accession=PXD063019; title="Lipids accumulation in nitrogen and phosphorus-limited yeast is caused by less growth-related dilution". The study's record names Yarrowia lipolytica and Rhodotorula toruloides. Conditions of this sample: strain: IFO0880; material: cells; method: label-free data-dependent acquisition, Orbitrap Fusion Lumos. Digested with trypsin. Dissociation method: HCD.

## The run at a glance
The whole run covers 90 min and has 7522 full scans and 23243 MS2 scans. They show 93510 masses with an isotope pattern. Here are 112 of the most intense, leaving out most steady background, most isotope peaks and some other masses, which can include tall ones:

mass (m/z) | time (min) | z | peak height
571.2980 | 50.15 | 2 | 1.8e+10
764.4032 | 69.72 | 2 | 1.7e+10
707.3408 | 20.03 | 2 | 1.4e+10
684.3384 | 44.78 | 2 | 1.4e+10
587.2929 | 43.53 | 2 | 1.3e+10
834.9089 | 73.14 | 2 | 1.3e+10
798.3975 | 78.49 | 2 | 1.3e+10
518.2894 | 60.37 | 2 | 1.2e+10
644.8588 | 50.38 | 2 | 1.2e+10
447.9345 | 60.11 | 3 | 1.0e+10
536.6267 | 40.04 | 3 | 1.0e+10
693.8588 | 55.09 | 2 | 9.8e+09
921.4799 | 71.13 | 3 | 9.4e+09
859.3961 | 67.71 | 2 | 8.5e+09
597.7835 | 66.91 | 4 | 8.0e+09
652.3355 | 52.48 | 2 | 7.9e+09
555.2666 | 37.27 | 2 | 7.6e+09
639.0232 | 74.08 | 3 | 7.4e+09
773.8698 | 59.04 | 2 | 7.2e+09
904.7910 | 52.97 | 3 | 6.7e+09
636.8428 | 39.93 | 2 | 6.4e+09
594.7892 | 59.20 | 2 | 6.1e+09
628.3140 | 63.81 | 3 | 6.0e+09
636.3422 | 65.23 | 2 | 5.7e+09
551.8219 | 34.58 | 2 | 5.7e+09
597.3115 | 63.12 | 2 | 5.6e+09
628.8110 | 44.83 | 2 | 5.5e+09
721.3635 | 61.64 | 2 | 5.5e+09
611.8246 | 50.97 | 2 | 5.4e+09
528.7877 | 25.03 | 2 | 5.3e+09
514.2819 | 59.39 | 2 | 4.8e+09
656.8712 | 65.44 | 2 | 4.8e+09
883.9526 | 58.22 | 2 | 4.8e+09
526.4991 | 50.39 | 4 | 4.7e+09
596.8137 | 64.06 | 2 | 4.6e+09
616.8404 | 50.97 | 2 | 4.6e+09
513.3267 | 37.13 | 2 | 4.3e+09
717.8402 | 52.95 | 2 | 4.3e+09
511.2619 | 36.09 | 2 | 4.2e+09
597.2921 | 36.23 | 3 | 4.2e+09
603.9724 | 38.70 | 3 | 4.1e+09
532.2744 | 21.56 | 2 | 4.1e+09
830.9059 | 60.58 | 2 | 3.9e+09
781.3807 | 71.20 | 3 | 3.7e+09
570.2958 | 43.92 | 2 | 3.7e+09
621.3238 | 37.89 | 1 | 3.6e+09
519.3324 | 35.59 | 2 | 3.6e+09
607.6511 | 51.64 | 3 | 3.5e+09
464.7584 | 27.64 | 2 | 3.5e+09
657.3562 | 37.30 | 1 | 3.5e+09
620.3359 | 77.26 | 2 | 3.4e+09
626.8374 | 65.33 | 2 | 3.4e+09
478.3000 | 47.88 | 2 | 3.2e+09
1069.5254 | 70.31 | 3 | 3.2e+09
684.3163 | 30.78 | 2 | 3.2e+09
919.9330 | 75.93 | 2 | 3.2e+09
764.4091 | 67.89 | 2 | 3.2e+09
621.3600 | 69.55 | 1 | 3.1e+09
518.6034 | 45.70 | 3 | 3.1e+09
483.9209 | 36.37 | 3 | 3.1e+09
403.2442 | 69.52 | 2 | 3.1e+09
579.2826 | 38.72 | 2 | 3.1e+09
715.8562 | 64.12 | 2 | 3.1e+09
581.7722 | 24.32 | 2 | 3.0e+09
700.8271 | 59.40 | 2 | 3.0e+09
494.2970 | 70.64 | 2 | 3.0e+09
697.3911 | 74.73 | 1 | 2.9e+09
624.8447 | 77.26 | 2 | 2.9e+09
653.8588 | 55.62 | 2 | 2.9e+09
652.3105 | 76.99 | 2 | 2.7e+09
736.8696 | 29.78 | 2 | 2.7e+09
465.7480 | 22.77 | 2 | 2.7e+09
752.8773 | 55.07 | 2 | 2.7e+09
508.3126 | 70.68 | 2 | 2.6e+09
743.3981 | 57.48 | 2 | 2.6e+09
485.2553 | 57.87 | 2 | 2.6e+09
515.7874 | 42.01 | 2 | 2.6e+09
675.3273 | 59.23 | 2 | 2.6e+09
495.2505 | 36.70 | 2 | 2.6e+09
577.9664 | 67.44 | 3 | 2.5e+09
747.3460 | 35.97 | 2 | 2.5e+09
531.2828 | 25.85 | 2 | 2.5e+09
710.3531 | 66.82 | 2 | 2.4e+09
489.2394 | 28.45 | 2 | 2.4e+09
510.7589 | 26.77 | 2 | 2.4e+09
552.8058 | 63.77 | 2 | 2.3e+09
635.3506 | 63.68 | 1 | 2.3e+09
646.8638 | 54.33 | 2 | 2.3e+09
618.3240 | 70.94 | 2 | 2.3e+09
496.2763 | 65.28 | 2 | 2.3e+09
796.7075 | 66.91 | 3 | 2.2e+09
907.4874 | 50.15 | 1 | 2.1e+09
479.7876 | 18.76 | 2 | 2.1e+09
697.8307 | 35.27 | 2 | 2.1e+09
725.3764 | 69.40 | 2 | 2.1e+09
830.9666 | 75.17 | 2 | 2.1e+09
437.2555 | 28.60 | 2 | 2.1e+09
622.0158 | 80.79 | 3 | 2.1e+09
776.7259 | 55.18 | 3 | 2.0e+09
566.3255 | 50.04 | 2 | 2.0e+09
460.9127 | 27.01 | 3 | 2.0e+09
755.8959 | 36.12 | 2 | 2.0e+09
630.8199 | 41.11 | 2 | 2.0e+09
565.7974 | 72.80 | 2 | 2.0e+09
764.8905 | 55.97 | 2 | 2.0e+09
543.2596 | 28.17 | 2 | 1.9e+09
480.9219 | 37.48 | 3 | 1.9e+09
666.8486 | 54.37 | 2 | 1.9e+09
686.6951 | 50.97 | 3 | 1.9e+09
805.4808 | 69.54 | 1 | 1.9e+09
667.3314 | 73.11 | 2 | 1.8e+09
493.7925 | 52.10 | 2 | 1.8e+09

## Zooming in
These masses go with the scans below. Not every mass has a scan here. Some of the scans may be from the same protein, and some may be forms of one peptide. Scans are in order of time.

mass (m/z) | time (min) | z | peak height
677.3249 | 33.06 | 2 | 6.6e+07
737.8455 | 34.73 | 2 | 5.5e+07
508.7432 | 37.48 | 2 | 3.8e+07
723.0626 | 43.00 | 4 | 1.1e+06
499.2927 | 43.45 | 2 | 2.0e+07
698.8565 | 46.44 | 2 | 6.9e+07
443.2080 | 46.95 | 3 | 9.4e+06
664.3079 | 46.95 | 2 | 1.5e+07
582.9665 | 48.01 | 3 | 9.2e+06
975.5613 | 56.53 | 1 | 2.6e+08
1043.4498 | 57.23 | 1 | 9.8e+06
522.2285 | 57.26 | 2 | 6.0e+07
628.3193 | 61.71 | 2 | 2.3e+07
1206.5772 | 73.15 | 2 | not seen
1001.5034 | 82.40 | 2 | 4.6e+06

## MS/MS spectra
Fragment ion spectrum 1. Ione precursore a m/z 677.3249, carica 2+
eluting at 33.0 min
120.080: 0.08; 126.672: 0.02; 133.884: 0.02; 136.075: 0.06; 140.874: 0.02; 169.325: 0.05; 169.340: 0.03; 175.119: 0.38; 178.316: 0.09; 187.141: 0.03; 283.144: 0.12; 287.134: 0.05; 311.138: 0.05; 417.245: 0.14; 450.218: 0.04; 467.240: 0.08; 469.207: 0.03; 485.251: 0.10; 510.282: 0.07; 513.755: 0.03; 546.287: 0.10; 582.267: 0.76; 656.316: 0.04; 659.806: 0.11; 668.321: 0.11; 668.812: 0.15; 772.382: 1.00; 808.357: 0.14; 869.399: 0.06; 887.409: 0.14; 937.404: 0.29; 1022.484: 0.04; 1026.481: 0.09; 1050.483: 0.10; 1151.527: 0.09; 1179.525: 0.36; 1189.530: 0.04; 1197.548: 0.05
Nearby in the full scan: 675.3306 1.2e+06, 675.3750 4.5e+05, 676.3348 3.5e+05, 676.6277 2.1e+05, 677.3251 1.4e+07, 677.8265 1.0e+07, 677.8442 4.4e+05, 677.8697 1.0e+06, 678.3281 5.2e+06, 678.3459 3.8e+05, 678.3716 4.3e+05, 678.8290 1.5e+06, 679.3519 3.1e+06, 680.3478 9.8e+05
Assignments: none made
Call: no peptide assigned

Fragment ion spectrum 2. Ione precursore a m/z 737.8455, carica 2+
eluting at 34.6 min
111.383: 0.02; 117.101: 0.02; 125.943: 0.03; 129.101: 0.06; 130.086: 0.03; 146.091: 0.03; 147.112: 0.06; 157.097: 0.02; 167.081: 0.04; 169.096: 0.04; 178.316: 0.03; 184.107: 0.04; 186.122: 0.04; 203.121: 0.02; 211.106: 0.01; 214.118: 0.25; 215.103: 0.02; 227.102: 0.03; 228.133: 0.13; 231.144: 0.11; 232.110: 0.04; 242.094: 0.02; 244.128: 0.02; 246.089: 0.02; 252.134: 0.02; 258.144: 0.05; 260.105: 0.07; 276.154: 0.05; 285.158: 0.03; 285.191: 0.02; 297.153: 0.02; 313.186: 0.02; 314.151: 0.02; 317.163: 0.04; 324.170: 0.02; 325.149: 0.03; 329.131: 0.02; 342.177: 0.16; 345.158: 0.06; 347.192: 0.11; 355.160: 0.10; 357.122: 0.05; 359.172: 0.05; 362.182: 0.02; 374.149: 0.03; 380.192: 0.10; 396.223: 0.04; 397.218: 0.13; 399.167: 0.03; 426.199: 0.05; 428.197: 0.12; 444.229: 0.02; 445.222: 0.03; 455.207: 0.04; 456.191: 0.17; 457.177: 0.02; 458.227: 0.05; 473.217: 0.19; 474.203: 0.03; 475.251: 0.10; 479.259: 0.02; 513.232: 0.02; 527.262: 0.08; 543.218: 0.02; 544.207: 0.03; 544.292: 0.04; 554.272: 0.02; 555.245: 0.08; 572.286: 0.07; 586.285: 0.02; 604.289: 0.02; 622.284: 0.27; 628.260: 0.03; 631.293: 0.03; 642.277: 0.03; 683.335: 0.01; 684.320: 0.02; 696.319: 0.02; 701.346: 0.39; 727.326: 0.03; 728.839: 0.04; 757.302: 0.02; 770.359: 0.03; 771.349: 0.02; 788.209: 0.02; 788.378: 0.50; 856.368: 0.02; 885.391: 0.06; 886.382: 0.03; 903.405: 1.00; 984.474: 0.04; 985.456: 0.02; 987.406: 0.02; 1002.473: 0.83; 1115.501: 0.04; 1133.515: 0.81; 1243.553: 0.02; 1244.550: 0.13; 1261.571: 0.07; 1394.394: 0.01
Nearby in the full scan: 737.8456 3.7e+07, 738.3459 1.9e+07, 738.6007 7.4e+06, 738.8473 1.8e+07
Assignments: y1 (147.112); y2 (276.154); y3 (347.192); y4 (475.251); y5 (604.289); y6 (701.346); y7 (788.378); y8 (903.405); y9 (1002.473); y10 (1133.515); y11 (1261.571); y11 2+ (631.293); b3 (214.118); b4 (342.177); b5 (473.217); b6 (572.286); y1-H2O (129.101); y1-NH3 (130.086); y2-H2O (258.144); y4-NH3 (458.227); y5-H2O (586.285); y6-H2O (683.335); y6-NH3 (684.320); y7-NH3 (771.349); y8-H2O (885.391); y8-NH3 (886.382); y10-H2O (1115.501); y11-H2O (1243.553); y11-NH3 (1244.550); y11-H2O 2+ (622.284); b4-H2O (324.170); b4-NH3 (325.149); b5-H2O (455.207); b5-NH3 (456.191); b6-H2O (554.272); a3 (186.122); a5 (445.222); a6 (544.292); prec-H2O 2+ (728.839); int(GV) (157.097); int(VD) (215.103); int(PE) (227.102); int(VQ) (228.133); int(QM-CO) (232.110); int(QM) (260.105); int(GVQ) (285.158); int(PEQ) (355.160); int(VQM) (359.172); int(PEQA) (426.199); int(QMVD) (474.203)
Call: GGVQMVDSPEQAEK
Certainty: almost certain
Could also be: -
Source protein: Succinate--CoA ligase [ADP-forming] subunit beta, mitochondrial (FGENESH: predicted gene_8.240, A0A0K3CFM7)

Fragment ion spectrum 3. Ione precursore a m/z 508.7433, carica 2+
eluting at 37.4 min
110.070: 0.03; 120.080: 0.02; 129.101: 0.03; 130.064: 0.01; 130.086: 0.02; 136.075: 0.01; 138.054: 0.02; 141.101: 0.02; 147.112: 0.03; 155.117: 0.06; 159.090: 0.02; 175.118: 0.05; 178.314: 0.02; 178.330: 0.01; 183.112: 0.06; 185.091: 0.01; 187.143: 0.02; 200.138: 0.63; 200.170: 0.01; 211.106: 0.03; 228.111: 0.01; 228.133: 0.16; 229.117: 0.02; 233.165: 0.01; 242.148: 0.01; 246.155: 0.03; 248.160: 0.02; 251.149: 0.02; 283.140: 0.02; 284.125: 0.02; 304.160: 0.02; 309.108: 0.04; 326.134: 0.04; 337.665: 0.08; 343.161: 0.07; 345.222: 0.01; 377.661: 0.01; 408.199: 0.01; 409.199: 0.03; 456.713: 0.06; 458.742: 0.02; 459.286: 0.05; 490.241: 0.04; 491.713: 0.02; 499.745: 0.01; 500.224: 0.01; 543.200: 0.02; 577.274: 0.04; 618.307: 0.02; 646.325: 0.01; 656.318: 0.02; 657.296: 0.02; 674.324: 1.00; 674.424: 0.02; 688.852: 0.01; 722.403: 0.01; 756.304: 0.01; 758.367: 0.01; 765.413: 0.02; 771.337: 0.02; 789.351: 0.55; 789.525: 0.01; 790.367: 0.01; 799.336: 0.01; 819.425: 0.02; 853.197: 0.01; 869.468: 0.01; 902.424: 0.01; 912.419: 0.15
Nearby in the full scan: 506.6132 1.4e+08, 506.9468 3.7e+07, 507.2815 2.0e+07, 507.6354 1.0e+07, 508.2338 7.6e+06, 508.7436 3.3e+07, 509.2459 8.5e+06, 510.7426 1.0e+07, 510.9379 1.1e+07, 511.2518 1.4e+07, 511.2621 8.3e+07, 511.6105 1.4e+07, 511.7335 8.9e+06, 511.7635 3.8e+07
Assignments: y1 (175.118); y2 (304.160); y3 (490.241); y4 (577.274); y5 (674.324); y5 2+ (337.665); y6 (789.351); y7 (902.424); b2 (228.133); b3 (343.161); y5-H2O (656.318); y5-NH3 (657.296); y6-H2O (771.337); b2-NH3 (211.106); b3-NH3 (326.134); a2 (200.138); prec-NH3 2+ (500.224); int(PS) (185.091); int(ID) (229.117); imm. W (159.090)
Call: NIDPSWER
Certainty: almost certain
Could also be: -
Source protein: RHTO0S01e03004g1_1 (RHTO0S_01e03004g, A0A061ADG5)

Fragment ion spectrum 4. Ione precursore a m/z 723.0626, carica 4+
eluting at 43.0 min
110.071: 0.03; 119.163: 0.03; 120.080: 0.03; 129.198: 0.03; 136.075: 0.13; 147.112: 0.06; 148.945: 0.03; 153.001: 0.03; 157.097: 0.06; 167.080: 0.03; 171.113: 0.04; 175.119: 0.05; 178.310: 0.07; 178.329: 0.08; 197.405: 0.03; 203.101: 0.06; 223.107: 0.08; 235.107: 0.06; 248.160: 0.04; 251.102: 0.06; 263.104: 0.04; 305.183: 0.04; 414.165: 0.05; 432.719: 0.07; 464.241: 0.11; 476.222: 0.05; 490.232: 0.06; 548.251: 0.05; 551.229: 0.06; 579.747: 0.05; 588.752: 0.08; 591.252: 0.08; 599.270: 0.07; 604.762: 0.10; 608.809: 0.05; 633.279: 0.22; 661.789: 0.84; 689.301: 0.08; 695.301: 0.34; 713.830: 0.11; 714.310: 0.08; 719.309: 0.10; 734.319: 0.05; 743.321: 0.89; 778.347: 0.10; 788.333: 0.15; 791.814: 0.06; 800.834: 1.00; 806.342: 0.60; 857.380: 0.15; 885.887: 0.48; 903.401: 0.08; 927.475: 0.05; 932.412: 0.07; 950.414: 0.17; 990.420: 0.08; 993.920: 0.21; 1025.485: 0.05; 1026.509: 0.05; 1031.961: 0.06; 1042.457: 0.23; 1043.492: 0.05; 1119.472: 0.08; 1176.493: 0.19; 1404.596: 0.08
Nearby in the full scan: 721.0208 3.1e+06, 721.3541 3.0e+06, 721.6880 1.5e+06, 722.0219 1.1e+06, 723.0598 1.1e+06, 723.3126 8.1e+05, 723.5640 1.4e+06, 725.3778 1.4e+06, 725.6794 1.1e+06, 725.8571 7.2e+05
Assignments: y1 (175.119); y7 2+ (432.719); y8 2+ (490.232); y11 2+ (604.762); y12 2+ (633.279); y13 2+ (661.789); y14 2+ (743.321); y15 2+ (800.834); y16 2+ (857.380); y17 2+ (885.887); y18 2+ (950.414); y19 2+ (993.920); y20 2+ (1042.457); y20 3+ (695.301); b4 (476.222); b5 (591.252); b7 (719.309); b8 (806.342); b9 (903.401); b10 (990.420); b11 (1119.472); b12 (1176.493); b12 2+ (588.752); b14 (1404.596); y14-H2O 2+ (734.319); b8-H2O (788.333); b11-H2O 2+ (551.229); b12-H2O 2+ (579.747); a8 (778.347); int(GL) (171.113); int(PSEGLD) (599.270); imm. F (120.080); imm. Y (136.075)
Call: DRFGDAGSPSEGLDYGGGGDDYDRSPAR
Certainty: almost certain
Could also be: -
Source protein: Pre-mRNA polyadenylation factor Fip1 domain-containing protein (FGENESH: predicted gene_1.552, A0A0K3CC11)

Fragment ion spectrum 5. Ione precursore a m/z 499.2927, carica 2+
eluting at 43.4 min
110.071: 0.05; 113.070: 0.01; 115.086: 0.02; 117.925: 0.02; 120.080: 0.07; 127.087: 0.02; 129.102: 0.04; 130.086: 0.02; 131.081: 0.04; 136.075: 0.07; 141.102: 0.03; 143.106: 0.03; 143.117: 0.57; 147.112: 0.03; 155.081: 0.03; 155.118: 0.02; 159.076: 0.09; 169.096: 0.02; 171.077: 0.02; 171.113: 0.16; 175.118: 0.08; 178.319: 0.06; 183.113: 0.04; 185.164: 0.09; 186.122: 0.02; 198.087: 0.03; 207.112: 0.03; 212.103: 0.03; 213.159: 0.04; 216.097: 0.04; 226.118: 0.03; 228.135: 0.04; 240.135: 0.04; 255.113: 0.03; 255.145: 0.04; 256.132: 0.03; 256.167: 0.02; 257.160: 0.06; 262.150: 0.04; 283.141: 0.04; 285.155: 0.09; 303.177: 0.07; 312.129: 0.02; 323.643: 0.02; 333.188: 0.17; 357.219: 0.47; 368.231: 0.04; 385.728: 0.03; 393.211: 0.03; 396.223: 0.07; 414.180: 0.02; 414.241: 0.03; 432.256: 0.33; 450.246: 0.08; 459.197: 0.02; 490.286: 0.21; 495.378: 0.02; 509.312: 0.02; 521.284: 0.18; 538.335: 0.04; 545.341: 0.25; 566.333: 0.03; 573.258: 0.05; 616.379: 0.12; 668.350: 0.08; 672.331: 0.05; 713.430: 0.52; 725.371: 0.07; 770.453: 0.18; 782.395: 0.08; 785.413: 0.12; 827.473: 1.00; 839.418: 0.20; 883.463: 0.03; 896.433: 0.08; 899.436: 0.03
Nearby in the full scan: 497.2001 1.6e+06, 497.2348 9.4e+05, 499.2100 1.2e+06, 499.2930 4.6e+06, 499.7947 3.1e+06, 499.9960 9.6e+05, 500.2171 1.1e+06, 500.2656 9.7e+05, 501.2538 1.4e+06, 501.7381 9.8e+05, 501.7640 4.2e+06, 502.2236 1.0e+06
Assignments: y1 (175.118); y2 (262.150); y3 (333.188); y4 (432.256); y5 (545.341); y6 (616.379); y7 (713.430); y7 2+ (357.219); y8 (770.453); y8 2+ (385.728); y9 (827.473); y9 2+ (414.241); b2 (171.113); b3 (228.135); b4 (285.155); b7 (566.333); a2 (143.117); a4 (257.160); a7 (538.335); prec-H2O 2+ (490.286); int(GP-CO) (127.087); int(AS-CO) (131.081); int(PA-CO) (141.102); int(GP) (155.081); int(AS) (159.076); int(PA) (169.096); int(LV-CO) (185.164); int(GGP) (212.103); int(LV) (213.159); int(GPA) (226.118); int(GGPA) (283.141)
Call: GLGGPALVASR
Certainty: almost certain
Could also be: -
Source protein: Succinate--CoA ligase [ADP-forming] subunit beta, mitochondrial (FGENESH: predicted gene_8.240, A0A0K3CFM7)

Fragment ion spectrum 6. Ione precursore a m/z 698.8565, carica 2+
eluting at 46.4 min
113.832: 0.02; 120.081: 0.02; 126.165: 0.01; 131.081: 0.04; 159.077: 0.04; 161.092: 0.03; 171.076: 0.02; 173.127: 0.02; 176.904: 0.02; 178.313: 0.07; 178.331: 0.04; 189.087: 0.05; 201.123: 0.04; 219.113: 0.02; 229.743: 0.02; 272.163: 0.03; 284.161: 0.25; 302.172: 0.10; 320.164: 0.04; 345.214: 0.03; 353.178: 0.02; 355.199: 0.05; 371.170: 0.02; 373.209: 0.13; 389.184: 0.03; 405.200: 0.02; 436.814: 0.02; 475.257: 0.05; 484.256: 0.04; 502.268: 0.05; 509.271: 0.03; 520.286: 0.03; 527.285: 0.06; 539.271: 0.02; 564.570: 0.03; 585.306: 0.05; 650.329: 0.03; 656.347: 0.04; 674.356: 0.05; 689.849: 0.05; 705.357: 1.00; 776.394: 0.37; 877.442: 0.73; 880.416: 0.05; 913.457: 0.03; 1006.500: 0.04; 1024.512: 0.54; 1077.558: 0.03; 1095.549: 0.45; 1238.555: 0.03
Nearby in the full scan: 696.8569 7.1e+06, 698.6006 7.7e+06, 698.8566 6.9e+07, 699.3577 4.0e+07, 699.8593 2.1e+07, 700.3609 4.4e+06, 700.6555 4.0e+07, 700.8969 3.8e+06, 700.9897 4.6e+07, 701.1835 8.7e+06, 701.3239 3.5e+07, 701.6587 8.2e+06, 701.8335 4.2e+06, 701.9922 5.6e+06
Assignments: y7 (705.357); y7 2+ (353.178); y8 (776.394); y9 (877.442); y10 (1024.512); y11 (1095.549); b2 (189.087); b3 (302.172); b4 (373.209); y10-H2O (1006.500); y11-H2O 2+ (539.271); b2-H2O (171.076); b3-H2O (284.161); b4-H2O (355.199); b5-H2O (502.268); b7-H2O (674.356); a2 (161.092); a4 (345.214); prec-H2O 2+ (689.849); int(SA-CO) (131.081); int(SA) (159.077); int(SI) (201.123); int(AF) (219.113); int(SIA) (272.163); int(AFT) (320.164); imm. F (120.081)
Call: TSIAFTAPSTSASR
Certainty: highly likely
Could also be: -
Source protein: BY PROTMAP: gi|647401014|emb|CDR46937.1| RHTO0S13e03774g1_1 [Rhodosporidium toruloides] (FGENESH: predicted gene_18.48, A0A0K3CW17)

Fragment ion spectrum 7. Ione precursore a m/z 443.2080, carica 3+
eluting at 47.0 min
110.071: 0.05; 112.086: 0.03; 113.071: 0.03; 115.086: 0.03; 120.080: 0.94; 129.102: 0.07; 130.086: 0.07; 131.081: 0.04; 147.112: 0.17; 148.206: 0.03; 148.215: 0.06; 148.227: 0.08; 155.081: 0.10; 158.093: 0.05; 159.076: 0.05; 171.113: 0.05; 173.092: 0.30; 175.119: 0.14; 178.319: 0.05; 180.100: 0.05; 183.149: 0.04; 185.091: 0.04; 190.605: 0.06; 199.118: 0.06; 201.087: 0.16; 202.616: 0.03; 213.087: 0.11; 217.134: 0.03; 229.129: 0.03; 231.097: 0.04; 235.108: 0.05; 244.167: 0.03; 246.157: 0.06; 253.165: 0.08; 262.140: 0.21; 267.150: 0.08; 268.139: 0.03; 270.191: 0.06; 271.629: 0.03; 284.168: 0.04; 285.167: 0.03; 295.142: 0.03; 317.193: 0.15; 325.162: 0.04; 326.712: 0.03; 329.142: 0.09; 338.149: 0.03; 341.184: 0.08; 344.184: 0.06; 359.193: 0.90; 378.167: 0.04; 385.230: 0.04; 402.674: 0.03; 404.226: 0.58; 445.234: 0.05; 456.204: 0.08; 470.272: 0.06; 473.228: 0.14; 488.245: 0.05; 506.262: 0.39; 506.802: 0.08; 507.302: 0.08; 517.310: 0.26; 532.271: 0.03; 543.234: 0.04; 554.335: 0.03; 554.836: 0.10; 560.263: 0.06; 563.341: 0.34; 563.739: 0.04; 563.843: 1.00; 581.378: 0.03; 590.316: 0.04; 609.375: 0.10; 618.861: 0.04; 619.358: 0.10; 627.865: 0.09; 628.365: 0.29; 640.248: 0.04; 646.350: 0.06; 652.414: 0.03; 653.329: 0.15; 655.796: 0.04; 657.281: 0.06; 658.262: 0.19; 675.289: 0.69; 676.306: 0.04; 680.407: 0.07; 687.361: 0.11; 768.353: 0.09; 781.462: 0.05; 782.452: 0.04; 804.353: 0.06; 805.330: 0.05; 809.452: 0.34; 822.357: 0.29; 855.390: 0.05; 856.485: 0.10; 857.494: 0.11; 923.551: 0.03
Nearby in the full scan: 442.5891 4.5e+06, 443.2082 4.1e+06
Assignments: y1 (147.112); y2 (262.140); y3 (359.193); y3 2+ (180.100); y4 (506.262); y5 (653.329); y6 (768.353); y7 (855.390); b2 (285.167); b4 (473.228); b5 (560.263); b6 (675.289); b6 2+ (338.149); b7 (822.357); y1-H2O (129.102); y1-NH3 (130.086); y3-H2O (341.184); b2-NH3 (268.139); b3-NH3 (325.162); b4-NH3 (456.204); b5-NH3 (543.234); b5-H2O 2+ (271.629); b6-H2O (657.281); b6-NH3 (658.262); b6-H2O 2+ (329.142); b7-H2O (804.353); b7-NH3 (805.330); b7-H2O 2+ (402.674); a4 (445.234); int(PD-CO) (185.091); int(PD) (213.087); int(FF-CO) (267.150); int(FF) (295.142); imm. R-NH3 (112.086); imm. F (120.080)
Call: QRGMSDFFPDK
Certainty: almost certain
Could also be: -
Source protein: Pre-mRNA polyadenylation factor Fip1 domain-containing protein (FGENESH: predicted gene_1.552, A0A0K3CC11)

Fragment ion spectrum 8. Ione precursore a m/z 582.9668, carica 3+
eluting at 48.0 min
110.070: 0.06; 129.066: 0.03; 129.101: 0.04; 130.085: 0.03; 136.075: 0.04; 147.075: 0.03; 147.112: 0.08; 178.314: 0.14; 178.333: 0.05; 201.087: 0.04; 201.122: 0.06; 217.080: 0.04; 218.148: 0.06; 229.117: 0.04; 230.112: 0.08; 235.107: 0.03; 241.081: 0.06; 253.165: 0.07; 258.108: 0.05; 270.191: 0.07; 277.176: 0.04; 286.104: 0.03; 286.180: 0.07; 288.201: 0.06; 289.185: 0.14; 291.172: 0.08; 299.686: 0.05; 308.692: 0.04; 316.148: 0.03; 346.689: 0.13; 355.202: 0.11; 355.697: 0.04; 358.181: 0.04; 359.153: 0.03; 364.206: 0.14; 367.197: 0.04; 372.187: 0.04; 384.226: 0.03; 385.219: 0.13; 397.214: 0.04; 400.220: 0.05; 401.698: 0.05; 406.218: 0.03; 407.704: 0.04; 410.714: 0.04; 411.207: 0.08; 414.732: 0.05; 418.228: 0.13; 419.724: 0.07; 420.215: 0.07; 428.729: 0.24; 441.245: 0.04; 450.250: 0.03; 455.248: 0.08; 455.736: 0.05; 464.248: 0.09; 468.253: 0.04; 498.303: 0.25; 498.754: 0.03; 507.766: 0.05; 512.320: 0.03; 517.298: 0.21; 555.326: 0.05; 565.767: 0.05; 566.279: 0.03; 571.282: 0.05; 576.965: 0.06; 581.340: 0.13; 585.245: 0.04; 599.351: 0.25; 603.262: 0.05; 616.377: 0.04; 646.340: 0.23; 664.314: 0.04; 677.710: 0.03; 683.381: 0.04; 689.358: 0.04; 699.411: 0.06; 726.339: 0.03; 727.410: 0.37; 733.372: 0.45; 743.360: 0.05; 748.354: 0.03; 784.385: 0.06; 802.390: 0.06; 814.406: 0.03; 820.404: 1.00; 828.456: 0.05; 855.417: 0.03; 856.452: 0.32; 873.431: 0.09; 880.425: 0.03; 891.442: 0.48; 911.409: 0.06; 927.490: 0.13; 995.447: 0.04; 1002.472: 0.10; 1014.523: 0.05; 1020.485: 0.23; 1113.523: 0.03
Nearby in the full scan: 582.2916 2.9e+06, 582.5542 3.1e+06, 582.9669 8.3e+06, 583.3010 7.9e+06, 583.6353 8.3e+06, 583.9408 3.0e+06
Assignments: y1 (147.112); y2 (218.148); y3 (289.185); y4 (418.228); y5 (517.298); y6 (646.340); y7 (733.372); y8 (820.404); y9 (891.442); y10 (1020.485); b2 (270.191); b3 (385.219); b4 (498.303); b5 (599.351); b6 (727.410); b6 2+ (364.206); b7 (856.452); b7 2+ (428.729); b8 (927.490); b8 2+ (464.248); b9 (1014.523); b9 2+ (507.766); y1-H2O (129.101); y1-NH3 (130.085); y2-NH3 (201.122); y4-H2O (400.220); y7-H2O 2+ (358.181); y8-H2O (802.390); y8-H2O 2+ (401.698); y9-H2O (873.431); y10-H2O (1002.472); y11-H2O 2+ (565.767); b2-NH3 (253.165); b5-H2O (581.340); b5-H2O 2+ (291.172); b6-H2O 2+ (355.202); b6-NH3 2+ (355.697); b7-H2O 2+ (419.724); b7-NH3 2+ (420.215); b8-NH3 2+ (455.736); b9-H2O 2+ (498.754); a6 (699.411); a7 (828.456); prec-H2O 3+ (576.965); int(EA) (201.087); int(SE) (217.080); int(DL) (229.117); int(TQ) (230.112); int(QE) (258.108); int(SEV) (316.148); int(TQE) (359.153)
Call: LRDLTQEASSEVEAAK
Certainty: almost certain
Could also be: -
Source protein: Succinate--CoA ligase [ADP-forming] subunit beta, mitochondrial (FGENESH: predicted gene_8.240, A0A0K3CFM7)

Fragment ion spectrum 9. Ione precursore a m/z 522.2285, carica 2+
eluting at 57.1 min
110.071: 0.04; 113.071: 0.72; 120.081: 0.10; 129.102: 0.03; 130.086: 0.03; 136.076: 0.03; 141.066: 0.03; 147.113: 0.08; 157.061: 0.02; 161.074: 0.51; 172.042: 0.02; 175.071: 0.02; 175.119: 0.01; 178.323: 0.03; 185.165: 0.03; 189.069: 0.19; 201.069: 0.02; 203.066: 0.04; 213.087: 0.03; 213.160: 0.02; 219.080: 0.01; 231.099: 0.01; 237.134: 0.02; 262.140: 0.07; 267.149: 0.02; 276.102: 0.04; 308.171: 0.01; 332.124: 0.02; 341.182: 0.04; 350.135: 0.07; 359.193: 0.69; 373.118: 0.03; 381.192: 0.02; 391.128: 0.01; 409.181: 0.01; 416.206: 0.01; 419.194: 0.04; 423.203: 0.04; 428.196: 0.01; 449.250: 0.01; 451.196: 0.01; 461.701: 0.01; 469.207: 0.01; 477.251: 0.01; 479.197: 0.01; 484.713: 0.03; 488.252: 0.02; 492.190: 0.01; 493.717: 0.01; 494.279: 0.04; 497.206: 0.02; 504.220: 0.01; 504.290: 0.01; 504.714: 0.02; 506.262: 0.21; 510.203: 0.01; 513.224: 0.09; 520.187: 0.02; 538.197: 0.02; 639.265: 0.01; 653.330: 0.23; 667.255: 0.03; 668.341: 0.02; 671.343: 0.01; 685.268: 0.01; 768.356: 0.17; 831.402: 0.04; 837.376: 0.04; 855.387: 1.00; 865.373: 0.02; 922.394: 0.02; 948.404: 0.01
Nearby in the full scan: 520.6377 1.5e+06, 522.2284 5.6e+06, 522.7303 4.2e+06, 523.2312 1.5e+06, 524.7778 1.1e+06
Compared with scan 7, the neutral mass is about 284.16 Da lighter. Recurring here: that scan's y1, y2, y3, y4, y5, y6 and y7. Shifted by that mass: that scan's b4 to 189.069 (b2 here), b5 to 276.102 (b3 here), b6 to 391.128 (b4 here), b7 to 538.197 (b5 here).
Assignments: y1 (147.113); y2 (262.140); y3 (359.193); y4 (506.262); y5 (653.330); y6 (768.356); y7 (855.387); y7 2+ (428.196); y8 2+ (493.717); b2 (189.069); b3 (276.102); b4 (391.128); b5 (538.197); b6 (685.268); y1-H2O (129.102); y1-NH3 (130.086); y3-H2O (341.182); y4-H2O (488.252); y7-H2O (837.376); y7-H2O 2+ (419.194); y8-H2O 2+ (484.713); b4-H2O (373.118); b5-H2O (520.187); b6-H2O (667.255); a2 (161.074); a5 (510.203); prec-H2O 2+ (513.224); int(SD-CO) (175.071); int(MS-H2O) (201.069); int(SD) (203.066); int(PD) (213.087); int(MS) (219.080); int(SDF-H2O) (332.124); int(SDF) (350.135); int(SDFF) (497.206); imm. F (120.081)
Call: GMSDFFPDK
Certainty: almost certain
Could also be: -
Source protein: Pre-mRNA polyadenylation factor Fip1 domain-containing protein (FGENESH: predicted gene_1.552, A0A0K3CC11)

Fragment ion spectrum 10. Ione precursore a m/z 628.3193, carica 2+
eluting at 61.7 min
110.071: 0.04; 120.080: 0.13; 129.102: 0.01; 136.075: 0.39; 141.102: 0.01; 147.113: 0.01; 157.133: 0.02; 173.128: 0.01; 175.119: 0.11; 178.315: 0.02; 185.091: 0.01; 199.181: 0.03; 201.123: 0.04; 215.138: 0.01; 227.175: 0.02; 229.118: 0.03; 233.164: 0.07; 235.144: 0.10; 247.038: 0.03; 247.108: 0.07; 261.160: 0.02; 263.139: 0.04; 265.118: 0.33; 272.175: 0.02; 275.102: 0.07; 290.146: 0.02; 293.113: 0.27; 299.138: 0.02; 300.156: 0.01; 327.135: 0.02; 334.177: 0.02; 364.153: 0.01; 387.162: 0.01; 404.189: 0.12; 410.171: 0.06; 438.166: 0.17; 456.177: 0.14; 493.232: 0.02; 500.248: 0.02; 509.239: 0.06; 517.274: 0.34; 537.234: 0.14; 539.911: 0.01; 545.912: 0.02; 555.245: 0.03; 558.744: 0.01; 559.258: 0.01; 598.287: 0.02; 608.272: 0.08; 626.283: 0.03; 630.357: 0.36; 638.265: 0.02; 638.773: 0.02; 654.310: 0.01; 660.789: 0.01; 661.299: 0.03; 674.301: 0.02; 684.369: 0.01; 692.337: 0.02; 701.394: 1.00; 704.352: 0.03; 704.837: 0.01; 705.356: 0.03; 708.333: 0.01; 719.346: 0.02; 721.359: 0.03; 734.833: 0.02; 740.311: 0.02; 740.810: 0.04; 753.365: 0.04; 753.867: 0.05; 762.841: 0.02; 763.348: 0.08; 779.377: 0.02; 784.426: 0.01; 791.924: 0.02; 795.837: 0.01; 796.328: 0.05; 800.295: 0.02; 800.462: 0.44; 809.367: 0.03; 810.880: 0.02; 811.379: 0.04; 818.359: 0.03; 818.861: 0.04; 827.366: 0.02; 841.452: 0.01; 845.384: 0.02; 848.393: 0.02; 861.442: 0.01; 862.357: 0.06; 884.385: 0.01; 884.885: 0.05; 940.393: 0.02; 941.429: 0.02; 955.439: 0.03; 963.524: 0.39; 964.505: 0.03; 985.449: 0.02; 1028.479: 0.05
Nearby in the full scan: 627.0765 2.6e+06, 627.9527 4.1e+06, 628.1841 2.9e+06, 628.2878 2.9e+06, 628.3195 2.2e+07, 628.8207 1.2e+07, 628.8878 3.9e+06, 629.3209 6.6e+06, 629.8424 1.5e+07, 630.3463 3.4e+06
Assignments: y1 (175.119); y2 (290.146); y3 (404.189); y4 (517.274); y5 (630.357); y6 (701.394); y7 (800.462); y8 (963.524); b2 (293.113); b3 (456.177); b4 (555.245); b5 (626.283); y3-NH3 (387.162); y4-NH3 (500.248); y6-NH3 (684.369); b2-H2O (275.102); b3-H2O (438.166); b4-H2O (537.234); b5-H2O (608.272); b6-H2O (721.359); a2 (265.118); a5 (598.287); int(IL-CO) (199.181); int(IL) (227.175); int(YV-CO) (235.144); int(YV) (263.139); int(YY-CO) (299.138); int(YY) (327.135); int(YVA) (334.177); imm. Y (136.075)
Call: EYYVAILNDR
Certainty: almost certain
Could also be: -
Source protein: Succinate--CoA ligase [ADP-forming] subunit beta, mitochondrial (FGENESH: predicted gene_8.240, A0A0K3CFM7)

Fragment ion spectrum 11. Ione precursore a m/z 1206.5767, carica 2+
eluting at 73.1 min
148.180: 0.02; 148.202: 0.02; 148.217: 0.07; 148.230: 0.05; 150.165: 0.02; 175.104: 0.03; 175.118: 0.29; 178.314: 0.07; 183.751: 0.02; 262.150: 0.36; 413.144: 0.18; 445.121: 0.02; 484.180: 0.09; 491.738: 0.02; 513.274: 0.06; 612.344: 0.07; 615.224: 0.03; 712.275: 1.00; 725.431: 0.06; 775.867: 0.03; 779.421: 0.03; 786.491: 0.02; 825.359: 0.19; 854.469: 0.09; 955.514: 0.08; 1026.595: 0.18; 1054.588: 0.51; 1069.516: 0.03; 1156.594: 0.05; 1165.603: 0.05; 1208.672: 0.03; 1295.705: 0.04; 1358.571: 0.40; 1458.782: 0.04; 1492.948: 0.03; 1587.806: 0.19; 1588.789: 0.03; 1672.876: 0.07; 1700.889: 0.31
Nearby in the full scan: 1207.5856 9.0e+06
Assignments: y1 (175.118); y2 (262.150); y3 (413.144); y4 (484.180); y5 (615.224); y6 (712.275); y7 (825.359); y12 (1358.571); b4 (513.274); b5 (612.344); b6 (725.431); b7 (854.469); b8 (955.514); b9 (1054.588); b11 (1208.672); b12 (1295.705); b13 (1458.782); b14 (1587.806); b15 (1700.889); a9 (1026.595)
Call: RENIVIETVPGSYELPMAC[Trioxidation]SR
Certainty: highly likely
Could also be: -
Source protein: 6,7-dimethyl-8-ribityllumazine synthase (RHTO0S_01e17986g, A0A061AFA4)

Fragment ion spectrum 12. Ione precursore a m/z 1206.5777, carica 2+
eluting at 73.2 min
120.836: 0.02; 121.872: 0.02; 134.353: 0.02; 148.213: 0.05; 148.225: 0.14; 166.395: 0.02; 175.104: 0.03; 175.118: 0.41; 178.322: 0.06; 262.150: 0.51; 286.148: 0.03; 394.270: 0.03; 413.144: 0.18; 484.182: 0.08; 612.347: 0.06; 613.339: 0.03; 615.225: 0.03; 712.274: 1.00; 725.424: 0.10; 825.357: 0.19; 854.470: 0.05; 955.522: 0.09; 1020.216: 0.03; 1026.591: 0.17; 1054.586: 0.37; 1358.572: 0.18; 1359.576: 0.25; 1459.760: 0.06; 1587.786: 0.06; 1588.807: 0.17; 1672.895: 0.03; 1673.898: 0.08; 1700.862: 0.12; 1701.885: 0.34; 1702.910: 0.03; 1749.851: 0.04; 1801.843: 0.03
The same precursor as scan 11 and at about the same time. Recurring here: that scan's y1, y2, y3, y4, y5, y6, y7 and y12.
Assignments: y1 (175.118); y2 (262.150); y3 (413.144); y4 (484.182); y5 (615.225); y6 (712.274); y7 (825.357); y12 (1358.572); b2 (286.148); b5 (612.347); b6 (725.424); b7 (854.470); b8 (955.522); b9 (1054.586); b14 (1587.786); b15 (1700.862); a9 (1026.591); a15 (1672.895); y12 M+1 (1359.576)
Call: RENIVIETVPGSYELPMAC[Trioxidation]SR
Certainty: highly likely
Could also be: -
Source protein: 6,7-dimethyl-8-ribityllumazine synthase (RHTO0S_01e17986g, A0A061AFA4)

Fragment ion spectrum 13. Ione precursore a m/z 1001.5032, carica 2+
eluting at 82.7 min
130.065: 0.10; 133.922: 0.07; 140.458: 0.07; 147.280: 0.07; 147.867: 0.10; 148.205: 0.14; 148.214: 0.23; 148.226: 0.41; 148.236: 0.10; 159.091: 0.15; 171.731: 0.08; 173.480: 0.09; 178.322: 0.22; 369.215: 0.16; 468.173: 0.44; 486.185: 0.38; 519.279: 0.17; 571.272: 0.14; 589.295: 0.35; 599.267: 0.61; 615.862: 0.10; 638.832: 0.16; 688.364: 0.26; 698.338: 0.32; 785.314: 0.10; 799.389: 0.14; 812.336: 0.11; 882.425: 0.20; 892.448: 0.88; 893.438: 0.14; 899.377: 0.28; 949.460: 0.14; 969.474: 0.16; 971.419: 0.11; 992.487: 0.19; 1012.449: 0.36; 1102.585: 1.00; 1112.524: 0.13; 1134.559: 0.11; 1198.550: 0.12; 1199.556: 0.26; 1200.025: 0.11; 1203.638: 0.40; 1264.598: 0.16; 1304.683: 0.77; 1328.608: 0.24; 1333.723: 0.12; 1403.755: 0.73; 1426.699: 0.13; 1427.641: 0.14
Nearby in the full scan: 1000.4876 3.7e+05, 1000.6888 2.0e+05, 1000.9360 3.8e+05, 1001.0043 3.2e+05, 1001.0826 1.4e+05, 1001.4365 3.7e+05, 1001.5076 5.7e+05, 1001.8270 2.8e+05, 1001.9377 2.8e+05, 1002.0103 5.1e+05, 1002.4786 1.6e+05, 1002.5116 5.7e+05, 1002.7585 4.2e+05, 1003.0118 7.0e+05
Assignments: y5 (519.279); y8 (892.448); y10 (1102.585); y11 (1203.638); y12 (1304.683); y13 (1403.755); b5 (486.185); b6 (599.267); b7 (698.338); b8 (799.389); b5-H2O (468.173); b9-H2O (882.425); a6 (571.272); int(PSAI) (369.215)
Call: DDPSAIVTTPIPFEDGLSK
Certainty: highly likely
Could also be: -
Source protein: Succinate--CoA ligase [ADP-forming] subunit beta, mitochondrial (FGENESH: predicted gene_8.240, A0A0K3CFM7)

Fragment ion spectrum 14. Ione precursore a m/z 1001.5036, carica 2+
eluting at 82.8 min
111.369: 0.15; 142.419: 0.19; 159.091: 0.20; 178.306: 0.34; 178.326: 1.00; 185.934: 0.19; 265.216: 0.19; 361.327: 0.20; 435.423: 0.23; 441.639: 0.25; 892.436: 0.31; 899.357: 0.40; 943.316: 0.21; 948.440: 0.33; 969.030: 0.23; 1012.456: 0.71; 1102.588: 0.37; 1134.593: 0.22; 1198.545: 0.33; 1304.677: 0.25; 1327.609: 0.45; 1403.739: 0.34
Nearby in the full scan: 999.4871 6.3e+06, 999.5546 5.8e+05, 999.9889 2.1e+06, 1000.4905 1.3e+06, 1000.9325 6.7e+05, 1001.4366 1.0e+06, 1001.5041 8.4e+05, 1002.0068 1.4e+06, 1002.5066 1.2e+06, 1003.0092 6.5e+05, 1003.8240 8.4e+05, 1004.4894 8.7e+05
The same precursor as scan 13 and at about the same time. The peaks in common include scan 13's y8, y10, y12 and y13.
Assignments: y8 (892.436); y10 (1102.588); y12 (1304.677); y13 (1403.739)
Call: DDPSAIVTTPIPFEDGLSK
Certainty: about even
Could also be: -
Source protein: Succinate--CoA ligase [ADP-forming] subunit beta, mitochondrial (FGENESH: predicted gene_8.240, A0A0K3CFM7), if the peptide is right

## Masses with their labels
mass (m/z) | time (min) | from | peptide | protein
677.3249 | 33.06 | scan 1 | unknown | -
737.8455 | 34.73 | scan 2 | GGVQMVDSPEQAEK | Succinate--CoA ligase [ADP-forming] subunit beta, mitochondrial (A0A0K3CFM7)
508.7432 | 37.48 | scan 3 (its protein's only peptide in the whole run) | NIDPSWER | RHTO0S01e03004g1_1 (A0A061ADG5) (rests on one peptide)
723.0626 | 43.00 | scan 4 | DRFGDAGSPSEGLDYGGGGDDYDRSPAR | Pre-mRNA polyadenylation factor Fip1 domain-containing protein (A0A0K3CC11)
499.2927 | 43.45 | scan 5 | GLGGPALVASR | Succinate--CoA ligase [ADP-forming] subunit beta, mitochondrial (A0A0K3CFM7)
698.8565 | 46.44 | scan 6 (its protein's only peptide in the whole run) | TSIAFTAPSTSASR | BY PROTMAP: gi|647401014|emb|CDR46937.1| RHTO0S13e03774g1_1 [Rhodosporidium toruloides] (A0A0K3CW17) (rests on one peptide)
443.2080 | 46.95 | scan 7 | QRGMSDFFPDK | Pre-mRNA polyadenylation factor Fip1 domain-containing protein (A0A0K3CC11)
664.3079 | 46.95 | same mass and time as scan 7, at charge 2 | QRGMSDFFPDK | Pre-mRNA polyadenylation factor Fip1 domain-containing protein (A0A0K3CC11)
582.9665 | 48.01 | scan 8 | LRDLTQEASSEVEAAK | Succinate--CoA ligase [ADP-forming] subunit beta, mitochondrial (A0A0K3CFM7)
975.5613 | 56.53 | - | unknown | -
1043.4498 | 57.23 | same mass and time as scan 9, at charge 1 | GMSDFFPDK | Pre-mRNA polyadenylation factor Fip1 domain-containing protein (A0A0K3CC11)
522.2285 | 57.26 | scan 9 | GMSDFFPDK | Pre-mRNA polyadenylation factor Fip1 domain-containing protein (A0A0K3CC11)
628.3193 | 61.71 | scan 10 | EYYVAILNDR | Succinate--CoA ligase [ADP-forming] subunit beta, mitochondrial (A0A0K3CFM7)
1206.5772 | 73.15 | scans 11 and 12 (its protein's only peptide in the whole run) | RENIVIETVPGSYELPMAC[Trioxidation]SR | 6,7-dimethyl-8-ribityllumazine synthase (A0A061AFA4) (rests on one peptide)
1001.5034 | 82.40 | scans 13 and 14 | DDPSAIVTTPIPFEDGLSK | Succinate--CoA ligase [ADP-forming] subunit beta, mitochondrial (A0A0K3CFM7)

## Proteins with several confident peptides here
- Scans 2, 5, 8, 10 and 13: 5 peptides of Succinate--CoA ligase [ADP-forming] subunit beta, mitochondrial (FGENESH: predicted gene_8.240, A0A0K3CFM7). These scans cover residues 92-105, 141-161, 173-191 and 266-281 of its 420 residues. Scan 14 may belong here too.
- Scans 4, 7 and 9: 3 peptides of Pre-mRNA polyadenylation factor Fip1 domain-containing protein (FGENESH: predicted gene_1.552, A0A0K3CC11). These scans cover residues 504-531 and 618-628 of its 720 residues.